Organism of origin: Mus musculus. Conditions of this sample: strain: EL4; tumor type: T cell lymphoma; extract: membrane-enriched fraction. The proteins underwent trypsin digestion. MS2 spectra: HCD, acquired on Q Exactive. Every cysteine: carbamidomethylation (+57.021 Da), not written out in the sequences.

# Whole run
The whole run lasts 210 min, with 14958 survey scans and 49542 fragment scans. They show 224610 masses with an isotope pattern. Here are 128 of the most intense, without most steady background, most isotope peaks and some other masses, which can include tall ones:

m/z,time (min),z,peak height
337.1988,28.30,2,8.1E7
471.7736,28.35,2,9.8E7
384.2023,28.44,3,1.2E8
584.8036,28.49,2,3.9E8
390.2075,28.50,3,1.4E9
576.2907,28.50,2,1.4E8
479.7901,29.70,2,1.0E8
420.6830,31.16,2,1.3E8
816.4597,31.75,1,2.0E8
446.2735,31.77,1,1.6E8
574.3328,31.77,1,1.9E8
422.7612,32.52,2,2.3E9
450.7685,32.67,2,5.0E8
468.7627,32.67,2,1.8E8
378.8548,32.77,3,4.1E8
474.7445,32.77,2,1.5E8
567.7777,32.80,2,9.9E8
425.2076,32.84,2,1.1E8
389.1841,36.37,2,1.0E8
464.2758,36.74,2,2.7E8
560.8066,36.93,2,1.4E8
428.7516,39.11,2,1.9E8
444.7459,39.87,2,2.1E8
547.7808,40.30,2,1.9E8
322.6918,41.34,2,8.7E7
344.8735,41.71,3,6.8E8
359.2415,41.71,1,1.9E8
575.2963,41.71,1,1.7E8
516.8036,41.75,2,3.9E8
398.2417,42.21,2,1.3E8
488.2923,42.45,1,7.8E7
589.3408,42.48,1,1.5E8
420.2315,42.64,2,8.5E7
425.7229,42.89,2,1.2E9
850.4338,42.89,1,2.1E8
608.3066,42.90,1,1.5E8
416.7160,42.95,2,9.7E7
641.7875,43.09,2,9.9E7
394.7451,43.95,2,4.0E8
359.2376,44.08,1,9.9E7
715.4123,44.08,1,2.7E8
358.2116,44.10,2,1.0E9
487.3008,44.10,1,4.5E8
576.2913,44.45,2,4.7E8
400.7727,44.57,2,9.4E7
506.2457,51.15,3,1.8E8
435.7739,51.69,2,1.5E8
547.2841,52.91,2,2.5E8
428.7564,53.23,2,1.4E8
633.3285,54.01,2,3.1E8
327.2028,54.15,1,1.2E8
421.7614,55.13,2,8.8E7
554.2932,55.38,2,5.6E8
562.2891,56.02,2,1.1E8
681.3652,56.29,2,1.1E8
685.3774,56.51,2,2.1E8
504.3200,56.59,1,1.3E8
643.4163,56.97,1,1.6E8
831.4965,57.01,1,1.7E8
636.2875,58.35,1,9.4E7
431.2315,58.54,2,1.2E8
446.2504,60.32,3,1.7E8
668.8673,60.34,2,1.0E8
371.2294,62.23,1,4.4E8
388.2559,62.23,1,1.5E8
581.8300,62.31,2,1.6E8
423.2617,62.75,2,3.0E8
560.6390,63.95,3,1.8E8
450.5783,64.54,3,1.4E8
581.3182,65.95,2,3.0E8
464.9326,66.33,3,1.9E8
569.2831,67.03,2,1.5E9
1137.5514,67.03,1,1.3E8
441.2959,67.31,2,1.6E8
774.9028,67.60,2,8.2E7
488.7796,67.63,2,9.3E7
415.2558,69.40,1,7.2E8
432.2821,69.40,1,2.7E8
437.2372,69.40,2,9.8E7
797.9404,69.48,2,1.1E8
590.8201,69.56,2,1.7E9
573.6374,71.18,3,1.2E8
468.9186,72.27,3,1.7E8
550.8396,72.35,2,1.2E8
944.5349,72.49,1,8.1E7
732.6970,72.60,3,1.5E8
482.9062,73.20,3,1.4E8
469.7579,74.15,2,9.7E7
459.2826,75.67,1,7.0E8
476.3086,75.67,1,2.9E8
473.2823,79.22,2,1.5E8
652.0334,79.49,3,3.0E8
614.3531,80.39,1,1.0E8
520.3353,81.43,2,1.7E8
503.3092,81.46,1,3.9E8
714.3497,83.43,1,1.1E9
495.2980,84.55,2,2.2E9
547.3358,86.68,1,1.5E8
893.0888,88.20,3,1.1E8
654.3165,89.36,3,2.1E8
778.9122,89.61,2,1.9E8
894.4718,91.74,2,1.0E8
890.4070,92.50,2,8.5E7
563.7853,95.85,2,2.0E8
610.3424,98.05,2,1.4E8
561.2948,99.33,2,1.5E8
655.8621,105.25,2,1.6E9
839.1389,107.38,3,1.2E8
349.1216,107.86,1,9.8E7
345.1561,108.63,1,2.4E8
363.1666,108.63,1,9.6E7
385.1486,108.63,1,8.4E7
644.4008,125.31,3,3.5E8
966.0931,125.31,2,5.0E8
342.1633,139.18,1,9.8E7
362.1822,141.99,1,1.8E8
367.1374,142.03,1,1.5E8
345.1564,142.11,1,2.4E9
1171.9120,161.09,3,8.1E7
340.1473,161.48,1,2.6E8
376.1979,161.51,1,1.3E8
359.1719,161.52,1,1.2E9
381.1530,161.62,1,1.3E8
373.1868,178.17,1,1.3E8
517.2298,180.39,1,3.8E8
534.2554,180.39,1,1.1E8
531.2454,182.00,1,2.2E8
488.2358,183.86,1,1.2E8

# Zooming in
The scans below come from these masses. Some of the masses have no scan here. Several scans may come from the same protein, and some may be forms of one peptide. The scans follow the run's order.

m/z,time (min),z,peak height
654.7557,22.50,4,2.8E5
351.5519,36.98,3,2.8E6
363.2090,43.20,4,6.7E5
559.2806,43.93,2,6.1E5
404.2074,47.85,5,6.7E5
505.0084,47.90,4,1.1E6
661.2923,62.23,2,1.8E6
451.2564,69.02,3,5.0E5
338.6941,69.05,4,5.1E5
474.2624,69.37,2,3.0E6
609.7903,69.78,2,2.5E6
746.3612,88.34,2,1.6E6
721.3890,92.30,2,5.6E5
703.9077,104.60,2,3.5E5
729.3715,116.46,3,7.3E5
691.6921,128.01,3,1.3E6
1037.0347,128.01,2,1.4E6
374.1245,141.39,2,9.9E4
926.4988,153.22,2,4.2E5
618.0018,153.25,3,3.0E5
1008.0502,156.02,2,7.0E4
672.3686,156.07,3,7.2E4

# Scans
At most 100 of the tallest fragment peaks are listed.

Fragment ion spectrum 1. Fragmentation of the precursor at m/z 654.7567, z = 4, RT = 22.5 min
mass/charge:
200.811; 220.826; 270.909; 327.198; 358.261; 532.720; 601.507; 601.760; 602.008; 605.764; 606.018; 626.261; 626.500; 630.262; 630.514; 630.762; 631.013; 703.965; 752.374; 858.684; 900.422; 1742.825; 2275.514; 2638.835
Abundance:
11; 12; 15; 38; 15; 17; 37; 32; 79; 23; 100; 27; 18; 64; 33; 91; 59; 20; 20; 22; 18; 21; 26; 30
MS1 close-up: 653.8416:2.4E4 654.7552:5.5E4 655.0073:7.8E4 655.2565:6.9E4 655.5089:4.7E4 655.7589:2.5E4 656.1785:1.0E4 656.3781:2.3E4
Ion assignments: none
Leading candidate: unidentified

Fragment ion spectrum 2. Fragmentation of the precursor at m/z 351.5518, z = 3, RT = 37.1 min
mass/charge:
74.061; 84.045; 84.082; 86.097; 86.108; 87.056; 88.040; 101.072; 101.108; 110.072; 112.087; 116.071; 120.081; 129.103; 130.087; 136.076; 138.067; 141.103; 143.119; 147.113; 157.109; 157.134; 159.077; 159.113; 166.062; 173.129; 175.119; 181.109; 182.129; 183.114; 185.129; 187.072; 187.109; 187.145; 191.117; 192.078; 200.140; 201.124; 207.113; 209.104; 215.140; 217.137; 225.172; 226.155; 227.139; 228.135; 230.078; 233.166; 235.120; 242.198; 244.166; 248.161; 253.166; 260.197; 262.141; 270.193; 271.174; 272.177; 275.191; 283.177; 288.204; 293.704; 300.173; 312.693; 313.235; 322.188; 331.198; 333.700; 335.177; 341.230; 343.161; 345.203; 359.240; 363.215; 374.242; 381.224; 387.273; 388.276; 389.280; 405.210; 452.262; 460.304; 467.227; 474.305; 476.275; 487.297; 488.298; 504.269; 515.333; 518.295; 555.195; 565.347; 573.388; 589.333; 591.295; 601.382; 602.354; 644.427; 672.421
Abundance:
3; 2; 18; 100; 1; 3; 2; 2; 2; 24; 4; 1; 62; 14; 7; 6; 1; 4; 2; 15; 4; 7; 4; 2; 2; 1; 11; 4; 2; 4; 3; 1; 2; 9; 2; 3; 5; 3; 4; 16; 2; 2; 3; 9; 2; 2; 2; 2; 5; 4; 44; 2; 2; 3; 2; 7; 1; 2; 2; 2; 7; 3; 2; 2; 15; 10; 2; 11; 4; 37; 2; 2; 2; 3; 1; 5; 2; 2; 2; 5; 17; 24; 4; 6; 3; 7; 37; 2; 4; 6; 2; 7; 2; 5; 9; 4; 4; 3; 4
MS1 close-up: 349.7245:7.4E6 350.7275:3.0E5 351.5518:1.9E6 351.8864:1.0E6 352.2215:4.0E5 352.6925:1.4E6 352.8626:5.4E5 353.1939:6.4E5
Ion assignments: 147.113 -> y1 +K; 74.061 -> y1^2+; 244.166 -> y2 +P; 381.224 -> y3 +H; 191.117 -> y3^2+; 452.262 -> y4 +A; 565.347 -> y5 +I; 283.177 -> y5^2+; 270.193 -> b2 +RL; 341.230 -> b3 +A; 488.298 -> b4 +F; 601.382 -> b5 +I; 672.421 -> b6 +A; 129.103 -> y1-H2O; 130.087 -> y1-NH3; 226.155 -> y2-H2O; 227.139 -> y2-NH3; 363.215 -> y3-H2O; 253.166 -> b2-NH3; 242.198 -> a2; 313.235 -> a3; 460.304 -> a4; 573.388 -> a5; 644.427 -> a6; 157.134 -> int LA-CO; 181.109 -> int AH-CO; 185.129 -> int LA; 209.104 -> int AH; 235.120 -> int HP; 322.188 -> int IAH; 84.082 -> K-NH3 immonium; 86.097 -> L/I immonium; 101.108 -> K immonium; 110.072 -> H immonium; 112.087 -> R-NH3 immonium; 120.081 -> F immonium
Leading candidate: RLAFIAHPK
Posterior probability: 99%

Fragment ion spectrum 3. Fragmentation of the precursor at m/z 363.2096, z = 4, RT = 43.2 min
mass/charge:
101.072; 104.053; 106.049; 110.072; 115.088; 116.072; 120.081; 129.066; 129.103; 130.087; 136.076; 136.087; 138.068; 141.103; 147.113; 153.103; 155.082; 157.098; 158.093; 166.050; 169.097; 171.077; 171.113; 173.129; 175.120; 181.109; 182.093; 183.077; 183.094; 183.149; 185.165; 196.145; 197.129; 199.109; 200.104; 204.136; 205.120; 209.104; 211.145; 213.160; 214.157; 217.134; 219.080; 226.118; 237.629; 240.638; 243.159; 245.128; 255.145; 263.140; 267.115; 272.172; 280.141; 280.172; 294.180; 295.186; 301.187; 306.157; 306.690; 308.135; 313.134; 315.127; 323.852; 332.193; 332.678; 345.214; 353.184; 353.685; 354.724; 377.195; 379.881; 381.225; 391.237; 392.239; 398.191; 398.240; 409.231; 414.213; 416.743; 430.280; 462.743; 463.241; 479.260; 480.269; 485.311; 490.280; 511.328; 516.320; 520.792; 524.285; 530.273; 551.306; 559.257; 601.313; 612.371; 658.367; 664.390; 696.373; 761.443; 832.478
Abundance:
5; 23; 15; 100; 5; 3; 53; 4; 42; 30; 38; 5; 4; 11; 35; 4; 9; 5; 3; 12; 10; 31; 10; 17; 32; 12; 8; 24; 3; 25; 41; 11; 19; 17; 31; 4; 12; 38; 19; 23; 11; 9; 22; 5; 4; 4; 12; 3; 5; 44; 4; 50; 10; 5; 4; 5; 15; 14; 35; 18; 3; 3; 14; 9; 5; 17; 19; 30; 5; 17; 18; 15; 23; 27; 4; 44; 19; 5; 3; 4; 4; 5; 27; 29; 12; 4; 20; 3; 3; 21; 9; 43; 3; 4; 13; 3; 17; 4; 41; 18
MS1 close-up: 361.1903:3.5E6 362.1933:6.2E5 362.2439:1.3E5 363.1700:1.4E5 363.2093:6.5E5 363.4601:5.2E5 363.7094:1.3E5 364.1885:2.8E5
Ion assignments: 175.120 -> y1 +R; 272.172 -> y2 +P; 409.231 -> y3 +H; 205.120 -> y3^2+; 480.269 -> y4 +A; 240.638 -> y4^2+; 551.306 -> y5 +A; 664.390 -> y6 +L; 761.443 -> y7 +P; 381.225 -> y7^2+; 832.478 -> y8 +A; 416.743 -> y8^2+; 323.852 -> y9^3+ +H; 520.792 -> y10^2+ +A; 379.881 -> y11^3+ +P; 200.104 -> b2 +AQ; 158.093 -> y1-NH3; 255.145 -> y2-NH3; 463.241 -> y4-NH3; 182.093 -> b2-H2O; 183.077 -> b2-NH3; 601.313 -> b6-NH3; 280.141 -> int AHA; 306.157 -> int PAH; 377.195 -> int PAHA; 490.280 -> int PLAAH; 101.072 -> Q immonium; 110.072 -> H immonium
Leading candidate: AQLPAHAPLAAHPR
Posterior probability: 99%

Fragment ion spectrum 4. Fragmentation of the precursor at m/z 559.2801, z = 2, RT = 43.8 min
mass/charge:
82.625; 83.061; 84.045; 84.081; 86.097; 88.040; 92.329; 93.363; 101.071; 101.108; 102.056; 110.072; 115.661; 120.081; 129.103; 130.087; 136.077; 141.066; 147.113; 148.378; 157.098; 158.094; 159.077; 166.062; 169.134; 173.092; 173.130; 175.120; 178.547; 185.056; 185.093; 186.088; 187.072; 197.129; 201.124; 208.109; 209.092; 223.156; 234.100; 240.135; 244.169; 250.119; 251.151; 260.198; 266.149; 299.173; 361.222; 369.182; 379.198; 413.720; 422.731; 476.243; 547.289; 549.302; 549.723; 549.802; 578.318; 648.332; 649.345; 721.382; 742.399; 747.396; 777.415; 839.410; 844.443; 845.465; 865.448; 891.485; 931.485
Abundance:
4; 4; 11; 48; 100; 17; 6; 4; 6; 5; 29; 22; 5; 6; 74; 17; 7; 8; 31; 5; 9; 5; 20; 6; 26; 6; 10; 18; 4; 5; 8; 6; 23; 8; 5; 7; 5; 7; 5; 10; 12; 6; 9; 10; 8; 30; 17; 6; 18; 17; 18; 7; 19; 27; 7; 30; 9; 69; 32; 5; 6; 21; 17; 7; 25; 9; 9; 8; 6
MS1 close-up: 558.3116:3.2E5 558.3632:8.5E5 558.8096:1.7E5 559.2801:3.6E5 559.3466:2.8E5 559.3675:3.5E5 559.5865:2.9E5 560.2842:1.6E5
Ion assignments: 175.120 -> y1 +R; 361.222 -> y3 +VS; 476.243 -> y4 +D; 547.289 -> y5 +A; 648.332 -> y6 +T; 747.396 -> y7 +V; 844.443 -> y8 +P; 422.731 -> y8^2+; 931.485 -> y9 +S; 187.072 -> b2 +GE; 158.094 -> y1-NH3; 413.720 -> y8-H2O^2+; 159.077 -> a2; 84.045 -> E-H2O immonium; 88.040 -> D immonium; 102.056 -> E immonium
Leading candidate: GESPVTADVSR
Posterior probability: 99%

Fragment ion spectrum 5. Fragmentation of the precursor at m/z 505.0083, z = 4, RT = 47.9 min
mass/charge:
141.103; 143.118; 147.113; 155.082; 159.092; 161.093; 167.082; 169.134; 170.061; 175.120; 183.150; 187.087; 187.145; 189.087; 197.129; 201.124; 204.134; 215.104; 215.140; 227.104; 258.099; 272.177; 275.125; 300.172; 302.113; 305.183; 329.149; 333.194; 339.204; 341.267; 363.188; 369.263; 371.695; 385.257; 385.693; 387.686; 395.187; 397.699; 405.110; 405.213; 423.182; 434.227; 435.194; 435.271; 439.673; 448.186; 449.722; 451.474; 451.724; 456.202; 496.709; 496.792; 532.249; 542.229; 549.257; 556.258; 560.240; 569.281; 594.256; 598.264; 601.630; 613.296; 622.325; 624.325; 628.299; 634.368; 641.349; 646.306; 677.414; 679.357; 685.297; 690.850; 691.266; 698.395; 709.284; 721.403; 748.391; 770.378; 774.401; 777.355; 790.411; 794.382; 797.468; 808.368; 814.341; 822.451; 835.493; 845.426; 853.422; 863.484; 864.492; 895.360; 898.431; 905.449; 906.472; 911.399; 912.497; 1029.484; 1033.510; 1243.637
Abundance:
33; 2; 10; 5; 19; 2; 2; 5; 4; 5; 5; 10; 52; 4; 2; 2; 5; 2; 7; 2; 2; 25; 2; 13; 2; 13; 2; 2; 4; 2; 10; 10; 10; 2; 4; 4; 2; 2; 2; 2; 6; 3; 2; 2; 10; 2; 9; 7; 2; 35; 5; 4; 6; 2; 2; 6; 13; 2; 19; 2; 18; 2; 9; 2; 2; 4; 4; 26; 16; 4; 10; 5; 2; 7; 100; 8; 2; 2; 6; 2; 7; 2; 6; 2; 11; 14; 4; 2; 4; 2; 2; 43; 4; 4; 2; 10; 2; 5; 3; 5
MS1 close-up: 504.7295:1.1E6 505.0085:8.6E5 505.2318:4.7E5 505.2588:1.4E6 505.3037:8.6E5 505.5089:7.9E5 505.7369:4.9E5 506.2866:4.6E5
Ion assignments: 147.113 -> y1 +K; 363.188 -> y3 +SE; 549.257 -> y5 +AD; 275.125 -> y5^2+; 646.306 -> y6 +P; 774.401 -> y7 +K; 905.449 -> y8 +M; 1033.510 -> y9 +Q; 1243.637 -> y11 +PI; 622.325 -> y11^2+; 690.850 -> y12^2+ +H; 853.422 -> y15^2+ +GMH; 569.281 -> y15^3+; 601.630 -> y16^3+ +P; 451.474 -> y16^4+; 215.140 -> b2 +TL; 387.686 -> b7^2+; 628.299 -> y6-H2O; 197.129 -> b2-H2O; 613.296 -> b11-H2O^2+; 187.145 -> a2; 339.204 -> int PIQ; 423.182 -> int PGMH; 560.240 -> int PGMHH; 451.724 -> y16^4+ 13C
Leading candidate: TLPGMHHPIQMKPADSEK
Posterior probability: 99%
Probable second peptide in the scan: TSTSQAIFR, charge 2, m/z 505.77; its peaks: 175.120 -> y1; 189.087 -> b2; 435.271 -> y3; 634.368 -> y5; 721.403 -> y6; 822.451 -> y7

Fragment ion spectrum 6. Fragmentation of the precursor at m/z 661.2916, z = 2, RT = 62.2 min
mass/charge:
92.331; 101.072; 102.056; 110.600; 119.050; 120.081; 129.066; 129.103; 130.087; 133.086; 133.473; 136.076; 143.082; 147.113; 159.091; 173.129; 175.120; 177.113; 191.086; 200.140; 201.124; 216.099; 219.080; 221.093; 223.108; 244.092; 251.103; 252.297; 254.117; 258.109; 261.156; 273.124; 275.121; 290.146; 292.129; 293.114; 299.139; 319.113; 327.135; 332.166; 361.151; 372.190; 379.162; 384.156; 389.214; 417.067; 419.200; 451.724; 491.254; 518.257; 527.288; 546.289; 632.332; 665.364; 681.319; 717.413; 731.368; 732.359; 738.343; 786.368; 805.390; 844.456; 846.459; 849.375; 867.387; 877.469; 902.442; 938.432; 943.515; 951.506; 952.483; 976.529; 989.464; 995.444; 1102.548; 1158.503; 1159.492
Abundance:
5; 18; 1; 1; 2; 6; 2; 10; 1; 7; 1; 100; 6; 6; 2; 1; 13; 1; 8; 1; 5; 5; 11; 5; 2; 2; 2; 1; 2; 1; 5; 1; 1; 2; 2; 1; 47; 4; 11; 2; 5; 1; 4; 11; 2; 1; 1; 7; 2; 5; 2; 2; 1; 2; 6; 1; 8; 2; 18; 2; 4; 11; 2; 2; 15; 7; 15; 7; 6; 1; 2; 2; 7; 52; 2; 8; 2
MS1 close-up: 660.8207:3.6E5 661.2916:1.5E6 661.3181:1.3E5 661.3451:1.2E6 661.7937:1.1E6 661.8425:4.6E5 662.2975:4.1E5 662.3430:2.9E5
Ion assignments: 175.120 -> y1 +R; 290.146 -> y2 +D; 389.214 -> y3 +V; 518.257 -> y4 +E; 681.319 -> y5 +Y; 738.343 -> y6 +G; 867.387 -> y7 +E; 938.432 -> y8 +A; 995.444 -> y9 +G; 1158.503 -> y10 +Y; 327.135 -> b2 +YY; 384.156 -> b3 +G; 273.124 -> y2-NH3; 372.190 -> y3-NH3; 849.375 -> y7-H2O; 299.139 -> a2; 101.072 -> int GA-CO; 129.066 -> int GA; 221.093 -> int YG; 258.109 -> int GAE; 292.129 -> int YGA; 293.114 -> int YE; 102.056 -> E immonium; 136.076 -> Y immonium
Leading candidate: YYGAEGYEVDR
Posterior probability: 99%
Probable second peptide in the scan: YSQVLANGLDNK, charge 2, m/z 661.34; its peaks: 147.113 -> y1; 251.103 -> b2; 261.156 -> y2; 379.162 -> b3; 546.289 -> y5; 731.368 -> y7; 844.456 -> y8

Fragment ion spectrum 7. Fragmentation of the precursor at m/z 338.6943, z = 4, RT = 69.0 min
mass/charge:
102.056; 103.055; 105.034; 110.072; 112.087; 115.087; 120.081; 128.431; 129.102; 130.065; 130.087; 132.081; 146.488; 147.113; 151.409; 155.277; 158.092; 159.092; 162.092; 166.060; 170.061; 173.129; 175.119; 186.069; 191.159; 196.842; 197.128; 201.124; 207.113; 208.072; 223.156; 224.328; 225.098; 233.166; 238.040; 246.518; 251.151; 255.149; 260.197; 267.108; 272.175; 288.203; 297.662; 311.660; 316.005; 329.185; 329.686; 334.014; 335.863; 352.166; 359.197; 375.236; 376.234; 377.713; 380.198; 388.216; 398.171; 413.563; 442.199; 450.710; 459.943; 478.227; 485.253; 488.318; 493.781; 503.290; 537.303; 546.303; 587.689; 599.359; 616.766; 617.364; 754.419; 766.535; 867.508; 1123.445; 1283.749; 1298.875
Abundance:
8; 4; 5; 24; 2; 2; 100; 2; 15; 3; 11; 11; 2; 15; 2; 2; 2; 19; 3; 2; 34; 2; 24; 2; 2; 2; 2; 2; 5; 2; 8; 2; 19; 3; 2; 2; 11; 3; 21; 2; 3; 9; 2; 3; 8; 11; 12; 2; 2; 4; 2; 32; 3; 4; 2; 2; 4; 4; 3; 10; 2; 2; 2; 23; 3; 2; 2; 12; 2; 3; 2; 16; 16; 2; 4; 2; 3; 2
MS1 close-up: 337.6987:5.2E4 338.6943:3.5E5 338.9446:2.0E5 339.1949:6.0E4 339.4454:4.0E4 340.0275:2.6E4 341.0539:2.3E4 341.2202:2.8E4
Ion assignments: 175.119 -> y1 +R; 288.203 -> y2 +L; 375.236 -> y3 +S; 488.318 -> y4 +L; 617.364 -> y5 +E; 754.419 -> y6 +H; 377.713 -> y6^2+; 867.508 -> y7 +L; 546.303 -> y9^2+ +SH; 413.563 -> y10^3+ +F; 485.253 -> b4; 158.092 -> y1-NH3; 599.359 -> y5-H2O; 493.781 -> y8-H2O^2+; 537.303 -> y9-H2O^2+; 359.197 -> b6-H2O^2+; 233.166 -> a2; 173.129 -> int LS-CO; 201.124 -> int LS; 223.156 -> int HL-CO; 225.098 -> int SH; 251.151 -> int HL; 267.108 -> int HE; 102.056 -> E immonium; 110.072 -> H immonium; 112.087 -> R-NH3 immonium; 120.081 -> F immonium
Leading candidate: LFSHLHELSLR
Posterior probability: 99%

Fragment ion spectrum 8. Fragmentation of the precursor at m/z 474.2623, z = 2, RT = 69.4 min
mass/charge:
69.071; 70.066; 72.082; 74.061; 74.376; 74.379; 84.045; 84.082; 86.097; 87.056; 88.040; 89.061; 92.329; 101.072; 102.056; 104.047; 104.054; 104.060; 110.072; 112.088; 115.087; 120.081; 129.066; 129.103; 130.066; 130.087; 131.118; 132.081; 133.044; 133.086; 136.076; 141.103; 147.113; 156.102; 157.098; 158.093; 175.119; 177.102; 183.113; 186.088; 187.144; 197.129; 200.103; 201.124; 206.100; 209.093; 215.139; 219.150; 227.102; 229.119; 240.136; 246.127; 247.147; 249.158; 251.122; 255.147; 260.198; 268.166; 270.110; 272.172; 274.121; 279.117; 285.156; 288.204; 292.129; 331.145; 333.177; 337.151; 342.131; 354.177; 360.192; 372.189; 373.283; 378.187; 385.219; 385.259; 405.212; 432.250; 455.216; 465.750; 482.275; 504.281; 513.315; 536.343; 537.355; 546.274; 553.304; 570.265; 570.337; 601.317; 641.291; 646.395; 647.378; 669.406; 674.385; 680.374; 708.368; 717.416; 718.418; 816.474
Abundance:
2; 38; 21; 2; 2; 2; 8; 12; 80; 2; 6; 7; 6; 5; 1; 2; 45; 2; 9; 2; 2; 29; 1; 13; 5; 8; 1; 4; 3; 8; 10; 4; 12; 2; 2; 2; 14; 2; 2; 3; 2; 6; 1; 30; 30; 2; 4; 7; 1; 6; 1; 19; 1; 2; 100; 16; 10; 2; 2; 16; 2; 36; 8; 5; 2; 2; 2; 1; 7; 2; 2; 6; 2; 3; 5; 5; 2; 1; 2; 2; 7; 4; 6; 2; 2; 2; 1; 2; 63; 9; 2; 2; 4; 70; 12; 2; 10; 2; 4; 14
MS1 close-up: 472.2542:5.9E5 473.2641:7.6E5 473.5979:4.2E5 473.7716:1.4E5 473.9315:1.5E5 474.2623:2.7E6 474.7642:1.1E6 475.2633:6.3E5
Ion assignments: 175.119 -> y1 +R; 272.172 -> y2 +P; 385.259 -> y3 +I; 513.315 -> y4 +Q; 570.337 -> y5 +G; 669.406 -> y6 +V; 816.474 -> y7 +F; 279.117 -> b2 +MF; 378.187 -> b3 +V; 158.093 -> y1-NH3; 255.147 -> y2-NH3; 251.122 -> a2; 465.750 -> parent-NH3^2+; 129.103 -> int VG-CO; 157.098 -> int VG; 186.088 -> int GQ; 219.150 -> int FV-CO; 247.147 -> int FV; 285.156 -> int VGQ; 70.066 -> P immonium; 72.082 -> V immonium; 84.045 -> Q-NH3 immonium; 86.097 -> L/I immonium; 101.072 -> Q immonium; 104.054 -> M immonium; 112.088 -> R-NH3 immonium; 120.081 -> F immonium
Leading candidate: MFVGQIPR
Posterior probability: 99%

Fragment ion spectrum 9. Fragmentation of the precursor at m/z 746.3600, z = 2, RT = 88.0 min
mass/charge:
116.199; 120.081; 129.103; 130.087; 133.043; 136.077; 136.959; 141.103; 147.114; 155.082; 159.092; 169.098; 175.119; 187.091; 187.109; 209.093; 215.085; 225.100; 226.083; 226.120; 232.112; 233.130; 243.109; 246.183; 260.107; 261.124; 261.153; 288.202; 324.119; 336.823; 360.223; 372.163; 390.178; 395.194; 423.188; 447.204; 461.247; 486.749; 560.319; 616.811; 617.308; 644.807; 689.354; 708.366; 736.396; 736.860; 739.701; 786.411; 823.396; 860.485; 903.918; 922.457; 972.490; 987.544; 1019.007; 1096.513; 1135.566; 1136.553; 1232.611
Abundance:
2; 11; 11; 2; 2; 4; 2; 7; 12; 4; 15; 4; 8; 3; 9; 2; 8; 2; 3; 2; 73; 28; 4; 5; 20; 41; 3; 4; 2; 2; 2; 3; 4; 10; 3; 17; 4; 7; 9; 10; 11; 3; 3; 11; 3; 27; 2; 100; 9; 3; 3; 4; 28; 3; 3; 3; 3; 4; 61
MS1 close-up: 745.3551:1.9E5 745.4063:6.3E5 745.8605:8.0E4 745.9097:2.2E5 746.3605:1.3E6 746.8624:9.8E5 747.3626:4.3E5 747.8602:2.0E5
Ion assignments: 175.119 -> y1 +R; 461.247 -> y4 +GTQ; 560.319 -> y5 +V; 689.354 -> y6 +E; 786.411 -> y7 +P; 972.490 -> y8 +W; 486.749 -> y8^2+; 1135.566 -> y9 +Y; 1232.611 -> y10 +P; 616.811 -> y10^2+; 260.107 -> b2 +CV; 133.043 -> a1; 232.112 -> a2; 233.130 -> int PY-CO; 261.124 -> int PY; 447.204 -> int PYW; 136.077 -> Y immonium; 159.092 -> W immonium; 617.308 -> y10^2+ 13C
Leading candidate: CVPYWPEVGTQR
Posterior probability: 99%

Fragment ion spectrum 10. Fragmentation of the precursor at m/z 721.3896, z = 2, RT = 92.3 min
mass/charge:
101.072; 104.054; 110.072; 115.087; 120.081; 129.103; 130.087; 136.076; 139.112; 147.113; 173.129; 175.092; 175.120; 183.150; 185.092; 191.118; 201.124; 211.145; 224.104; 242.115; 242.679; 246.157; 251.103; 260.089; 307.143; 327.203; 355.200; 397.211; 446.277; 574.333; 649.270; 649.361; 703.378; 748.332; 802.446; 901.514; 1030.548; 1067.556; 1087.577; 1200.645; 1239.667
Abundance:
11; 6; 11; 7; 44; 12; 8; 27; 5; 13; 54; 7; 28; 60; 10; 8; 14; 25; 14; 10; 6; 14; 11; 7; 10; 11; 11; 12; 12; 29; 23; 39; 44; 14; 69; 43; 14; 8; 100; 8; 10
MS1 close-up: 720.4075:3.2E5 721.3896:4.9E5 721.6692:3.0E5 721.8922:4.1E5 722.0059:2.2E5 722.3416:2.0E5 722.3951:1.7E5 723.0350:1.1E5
Ion assignments: 175.120 -> y1 +R; 446.277 -> y4 +GLT; 574.333 -> y5 +Q; 703.378 -> y6 +E; 802.446 -> y7 +V; 901.514 -> y8 +V; 1030.548 -> y9 +E; 1087.577 -> y10 +G; 649.361 -> y12^2+ +PL; 242.115 -> b3 +GSP; 355.200 -> b4 +L; 224.104 -> b3-H2O; 327.203 -> a4; 183.150 -> int PL-CO; 185.092 -> int SP; 211.145 -> int PL; 397.211 -> int PLGE; 101.072 -> Q immonium
Leading candidate: GSPLGEVVEQGLTR
Posterior probability: 99%

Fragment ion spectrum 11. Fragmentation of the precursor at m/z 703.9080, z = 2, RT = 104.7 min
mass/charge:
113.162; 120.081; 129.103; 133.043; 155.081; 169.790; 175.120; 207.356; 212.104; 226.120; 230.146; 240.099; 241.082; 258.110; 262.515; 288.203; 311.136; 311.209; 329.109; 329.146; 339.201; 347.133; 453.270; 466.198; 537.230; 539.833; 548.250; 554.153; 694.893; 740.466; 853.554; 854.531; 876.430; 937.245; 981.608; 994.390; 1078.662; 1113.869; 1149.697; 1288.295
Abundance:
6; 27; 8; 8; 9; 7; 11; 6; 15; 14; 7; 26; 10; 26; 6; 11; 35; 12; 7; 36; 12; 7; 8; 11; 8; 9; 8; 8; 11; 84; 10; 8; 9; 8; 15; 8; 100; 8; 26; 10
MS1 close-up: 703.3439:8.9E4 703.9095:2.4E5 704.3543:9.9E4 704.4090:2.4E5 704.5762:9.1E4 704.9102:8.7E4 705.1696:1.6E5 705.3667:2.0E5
Ion assignments: 175.120 -> y1 +R; 288.203 -> y2 +I; 740.466 -> y6; 853.554 -> y7 +L; 981.608 -> y9 +GA; 1078.662 -> y10 +P; 539.833 -> y10^2+; 1149.697 -> y11 +A; 258.110 -> b2 +QE; 329.146 -> b3 +A; 240.099 -> b2-H2O; 241.082 -> b2-NH3; 311.136 -> b3-H2O; 466.198 -> b5-NH3; 537.230 -> b6-NH3; 694.893 -> parent-H2O^2+; 155.081 -> int PG; 226.120 -> int APG; 339.201 -> int PGAL; 453.270 -> int PLLE
Leading candidate: QEAPGALPLLEIR
Posterior probability: 99%

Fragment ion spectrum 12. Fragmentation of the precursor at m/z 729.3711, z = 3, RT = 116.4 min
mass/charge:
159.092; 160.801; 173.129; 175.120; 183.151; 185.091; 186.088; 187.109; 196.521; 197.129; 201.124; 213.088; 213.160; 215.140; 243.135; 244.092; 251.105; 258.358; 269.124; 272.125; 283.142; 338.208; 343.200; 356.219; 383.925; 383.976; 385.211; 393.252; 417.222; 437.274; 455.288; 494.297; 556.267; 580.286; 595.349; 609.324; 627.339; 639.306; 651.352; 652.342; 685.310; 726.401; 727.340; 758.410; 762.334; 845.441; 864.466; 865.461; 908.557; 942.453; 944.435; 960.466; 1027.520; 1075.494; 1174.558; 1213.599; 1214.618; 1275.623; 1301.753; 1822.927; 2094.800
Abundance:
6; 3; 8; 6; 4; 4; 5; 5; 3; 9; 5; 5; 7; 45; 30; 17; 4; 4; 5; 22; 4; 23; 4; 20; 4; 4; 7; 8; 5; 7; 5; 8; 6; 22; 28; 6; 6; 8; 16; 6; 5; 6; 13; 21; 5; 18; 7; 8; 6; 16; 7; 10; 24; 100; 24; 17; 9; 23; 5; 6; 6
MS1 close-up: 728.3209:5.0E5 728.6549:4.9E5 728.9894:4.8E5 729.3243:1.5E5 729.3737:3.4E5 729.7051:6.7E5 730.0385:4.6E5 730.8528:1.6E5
Ion assignments: 393.252 -> y3 +FVK; 197.129 -> y3^2+; 494.297 -> y4 +T; 595.349 -> y5 +T; 758.410 -> y6 +Y; 845.441 -> y7 +S; 960.466 -> y8 +D; 1075.494 -> y9 +D; 1174.558 -> y10 +V; 1275.623 -> y11 +T; 243.135 -> b2 +EI; 356.219 -> b3 +L; 455.288 -> b4 +V; 627.339 -> b6 +GD; 726.401 -> b7 +V; 942.453 -> y8-H2O; 338.208 -> b3-H2O; 437.274 -> b4-H2O; 609.324 -> b6-H2O; 215.140 -> a2; 173.129 -> int TV-CO; 186.088 -> int GQ; 201.124 -> int TV; 213.160 -> int LV; 251.105 -> int SY; 272.125 -> int VGD; 385.211 -> int LVGD
Leading candidate: EILVGDVGQTVDDSYTTFVK
Posterior probability: 75%
Lower-ranked matches: other, probability 25%

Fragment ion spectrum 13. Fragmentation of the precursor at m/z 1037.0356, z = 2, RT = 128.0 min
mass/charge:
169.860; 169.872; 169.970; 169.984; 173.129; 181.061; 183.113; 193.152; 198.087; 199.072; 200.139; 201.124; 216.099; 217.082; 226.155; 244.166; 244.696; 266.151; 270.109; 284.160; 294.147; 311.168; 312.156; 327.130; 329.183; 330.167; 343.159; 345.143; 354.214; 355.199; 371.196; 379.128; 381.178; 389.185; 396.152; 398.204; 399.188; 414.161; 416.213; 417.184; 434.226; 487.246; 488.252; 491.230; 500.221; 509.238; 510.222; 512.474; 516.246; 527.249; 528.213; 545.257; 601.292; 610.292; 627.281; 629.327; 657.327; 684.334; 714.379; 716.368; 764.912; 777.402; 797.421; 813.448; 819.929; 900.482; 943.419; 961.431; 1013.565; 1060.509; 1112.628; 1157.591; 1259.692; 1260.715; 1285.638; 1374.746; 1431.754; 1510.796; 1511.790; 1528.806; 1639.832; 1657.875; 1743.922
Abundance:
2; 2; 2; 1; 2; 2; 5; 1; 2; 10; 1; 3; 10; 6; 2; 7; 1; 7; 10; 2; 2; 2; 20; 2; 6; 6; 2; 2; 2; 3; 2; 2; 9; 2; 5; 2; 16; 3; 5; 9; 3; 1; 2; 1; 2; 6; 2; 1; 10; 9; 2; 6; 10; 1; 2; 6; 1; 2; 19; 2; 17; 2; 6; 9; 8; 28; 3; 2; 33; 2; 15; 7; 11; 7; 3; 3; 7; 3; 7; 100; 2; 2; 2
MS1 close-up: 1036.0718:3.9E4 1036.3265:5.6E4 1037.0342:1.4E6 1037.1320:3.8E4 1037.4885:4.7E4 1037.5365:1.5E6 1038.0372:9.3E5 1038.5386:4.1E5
Ion assignments: 244.166 -> y2 +PK; 487.246 -> y4 +DQ; 601.292 -> y5 +N; 714.379 -> y6 +L; 813.448 -> y7 +V; 900.482 -> y8 +S; 1013.565 -> y9 +L; 1112.628 -> y10 +V; 1259.692 -> y11 +F; 1374.746 -> y12 +D; 1431.754 -> y13 +G; 1528.806 -> y14 +P; 764.912 -> y14^2+; 217.082 -> b2 +ES; 330.167 -> b3 +L; 545.257 -> b5 +SQ; 961.431 -> b9; 1060.509 -> b10 +V; 226.155 -> y2-H2O; 354.214 -> y3-H2O; 355.199 -> y3-NH3; 1510.796 -> y14-H2O; 1511.790 -> y14-NH3; 1639.832 -> y15-NH3; 819.929 -> y15-H2O^2+; 199.072 -> b2-H2O; 312.156 -> b3-H2O; 399.188 -> b4-H2O; 527.249 -> b5-H2O; 943.419 -> b9-H2O; 173.129 -> int SL-CO; 183.113 -> int SL-H2O; 198.087 -> int SQ-H2O; 201.124 -> int SL; 216.099 -> int SQ; 270.109 -> int PGD; 329.183 -> int LSQ; 416.213 -> int SLSQ; 516.246 -> int PGDFV; 629.327 -> int PGDFVL
Leading candidate: ESLSQPGDFVLSVLNDQPK
Posterior probability: 99%

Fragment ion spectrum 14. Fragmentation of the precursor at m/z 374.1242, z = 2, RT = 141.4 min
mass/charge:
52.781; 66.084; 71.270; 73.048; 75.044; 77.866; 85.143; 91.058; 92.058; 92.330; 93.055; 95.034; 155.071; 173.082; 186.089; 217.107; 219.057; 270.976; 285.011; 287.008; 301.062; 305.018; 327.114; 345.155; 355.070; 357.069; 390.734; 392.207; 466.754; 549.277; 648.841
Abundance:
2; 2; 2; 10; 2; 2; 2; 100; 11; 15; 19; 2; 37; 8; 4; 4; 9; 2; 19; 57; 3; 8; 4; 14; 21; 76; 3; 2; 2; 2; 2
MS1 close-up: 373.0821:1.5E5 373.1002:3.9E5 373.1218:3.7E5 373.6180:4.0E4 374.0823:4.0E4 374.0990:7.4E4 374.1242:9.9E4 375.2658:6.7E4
Ion assignments: none
Leading candidate: no peptide assigned

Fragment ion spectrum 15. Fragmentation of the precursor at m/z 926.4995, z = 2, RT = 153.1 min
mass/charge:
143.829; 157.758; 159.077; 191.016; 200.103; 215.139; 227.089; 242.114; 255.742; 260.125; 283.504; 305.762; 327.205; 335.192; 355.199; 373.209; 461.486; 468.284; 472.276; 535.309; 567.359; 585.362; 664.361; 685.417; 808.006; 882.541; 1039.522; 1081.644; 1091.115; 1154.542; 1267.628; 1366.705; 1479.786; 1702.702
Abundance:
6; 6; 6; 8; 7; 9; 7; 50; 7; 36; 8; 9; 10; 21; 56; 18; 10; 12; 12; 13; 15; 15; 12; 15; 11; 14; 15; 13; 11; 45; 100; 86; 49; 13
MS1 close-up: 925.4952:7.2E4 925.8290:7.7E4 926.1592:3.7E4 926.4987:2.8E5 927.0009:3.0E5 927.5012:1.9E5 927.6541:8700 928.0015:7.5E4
Ion assignments: 335.192 -> y3 +STK; 535.309 -> y5 +SI; 664.361 -> y6 +E; 1039.522 -> y9 +MLM; 1154.542 -> y10 +D; 1267.628 -> y11 +I; 1366.705 -> y12 +V; 1479.786 -> y13 +I; 159.077 -> b2 +TG; 260.125 -> b3 +T; 373.209 -> b4 +I; 585.362 -> b6 +IV; 242.114 -> b3-H2O; 355.199 -> b4-H2O; 468.284 -> b5-H2O; 567.359 -> b6-H2O; 215.139 -> int TI
Leading candidate: TGTIIVIDMLMESISTK
Posterior probability: 99%

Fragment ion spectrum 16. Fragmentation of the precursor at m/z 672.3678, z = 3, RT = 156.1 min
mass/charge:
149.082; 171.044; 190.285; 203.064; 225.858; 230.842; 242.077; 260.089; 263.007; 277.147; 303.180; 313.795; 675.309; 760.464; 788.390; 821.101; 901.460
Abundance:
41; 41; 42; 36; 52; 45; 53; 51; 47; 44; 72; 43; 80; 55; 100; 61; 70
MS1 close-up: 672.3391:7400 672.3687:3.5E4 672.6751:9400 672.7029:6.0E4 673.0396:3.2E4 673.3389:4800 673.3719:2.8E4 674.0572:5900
Ion assignments: 303.180 -> y2 +QR; 675.309 -> y5 +EQD; 788.390 -> y6 +L; 901.460 -> y7 +L; 203.064 -> b2 +DS; 260.089 -> b3 +G; 242.077 -> b3-H2O
Leading candidate: DSGLFGIPLTILLEQDQR
Posterior probability: 90%

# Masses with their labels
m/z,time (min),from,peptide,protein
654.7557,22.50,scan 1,no label,-
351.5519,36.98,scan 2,RLAFIAHPK,Rpl29
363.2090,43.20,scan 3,AQLPAHAPLAAHPR,Stim2
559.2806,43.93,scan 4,GESPVTADVSR,Stim2
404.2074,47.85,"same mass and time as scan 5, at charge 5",TLPGMHHPIQMKPADSEK,Celf2
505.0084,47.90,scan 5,TLPGMHHPIQMKPADSEK,Celf2
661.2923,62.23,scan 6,YYGAEGYEVDR,Abcb6
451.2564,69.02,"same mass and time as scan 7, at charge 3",LFSHLHELSLR,Abcb6
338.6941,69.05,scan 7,LFSHLHELSLR,Abcb6
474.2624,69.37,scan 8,MFVGQIPR,Celf2
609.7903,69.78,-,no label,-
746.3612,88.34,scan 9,CVPYWPEVGTQR,Ptpn6
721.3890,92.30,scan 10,GSPLGEVVEQGLTR,Dap3
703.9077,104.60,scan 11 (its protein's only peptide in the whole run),QEAPGALPLLEIR,Arl11 (rests on one peptide)
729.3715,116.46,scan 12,EILVGDVGQTVDDSYTTFVK (uncertain),-
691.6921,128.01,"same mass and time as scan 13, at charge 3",ESLSQPGDFVLSVLNDQPK,Ptpn6
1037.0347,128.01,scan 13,ESLSQPGDFVLSVLNDQPK,Ptpn6
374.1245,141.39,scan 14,no label,-
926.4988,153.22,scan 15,TGTIIVIDMLMESISTK,Ptpn6
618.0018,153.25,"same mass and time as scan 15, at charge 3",TGTIIVIDMLMESISTK,Ptpn6
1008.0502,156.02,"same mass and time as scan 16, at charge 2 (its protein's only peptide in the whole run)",DSGLFGIPLTILLEQDQR,Arhgap18 (rests on one peptide)
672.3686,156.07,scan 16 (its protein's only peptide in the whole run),DSGLFGIPLTILLEQDQR,Arhgap18 (rests on one peptide)

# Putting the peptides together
- Scans 3 and 4: 2 peptides of Stromal interaction molecule 2 (Stim2, P83093). These scans cover residues 529-542 and 638-648 of its 746 residues.
- Scans 5 and 8: 2 peptides of CUGBP Elav-like family member 2 (Celf2, Q9Z0H4). These scans cover residues 42-49 and 108-125 of its 508 residues.
- Scans 6 and 7: 2 peptides of ATP-binding cassette sub-family B member 6 (Abcb6, Q9DC29). These scans cover residues 349-359 and 465-475 of its 842 residues.
- Scans 9, 13 and 15: 3 peptides of Tyrosine-protein phosphatase non-receptor type 6 (Ptpn6, P29351). These scans cover residues 137-155, 361-372 and 460-476 of its 595 residues.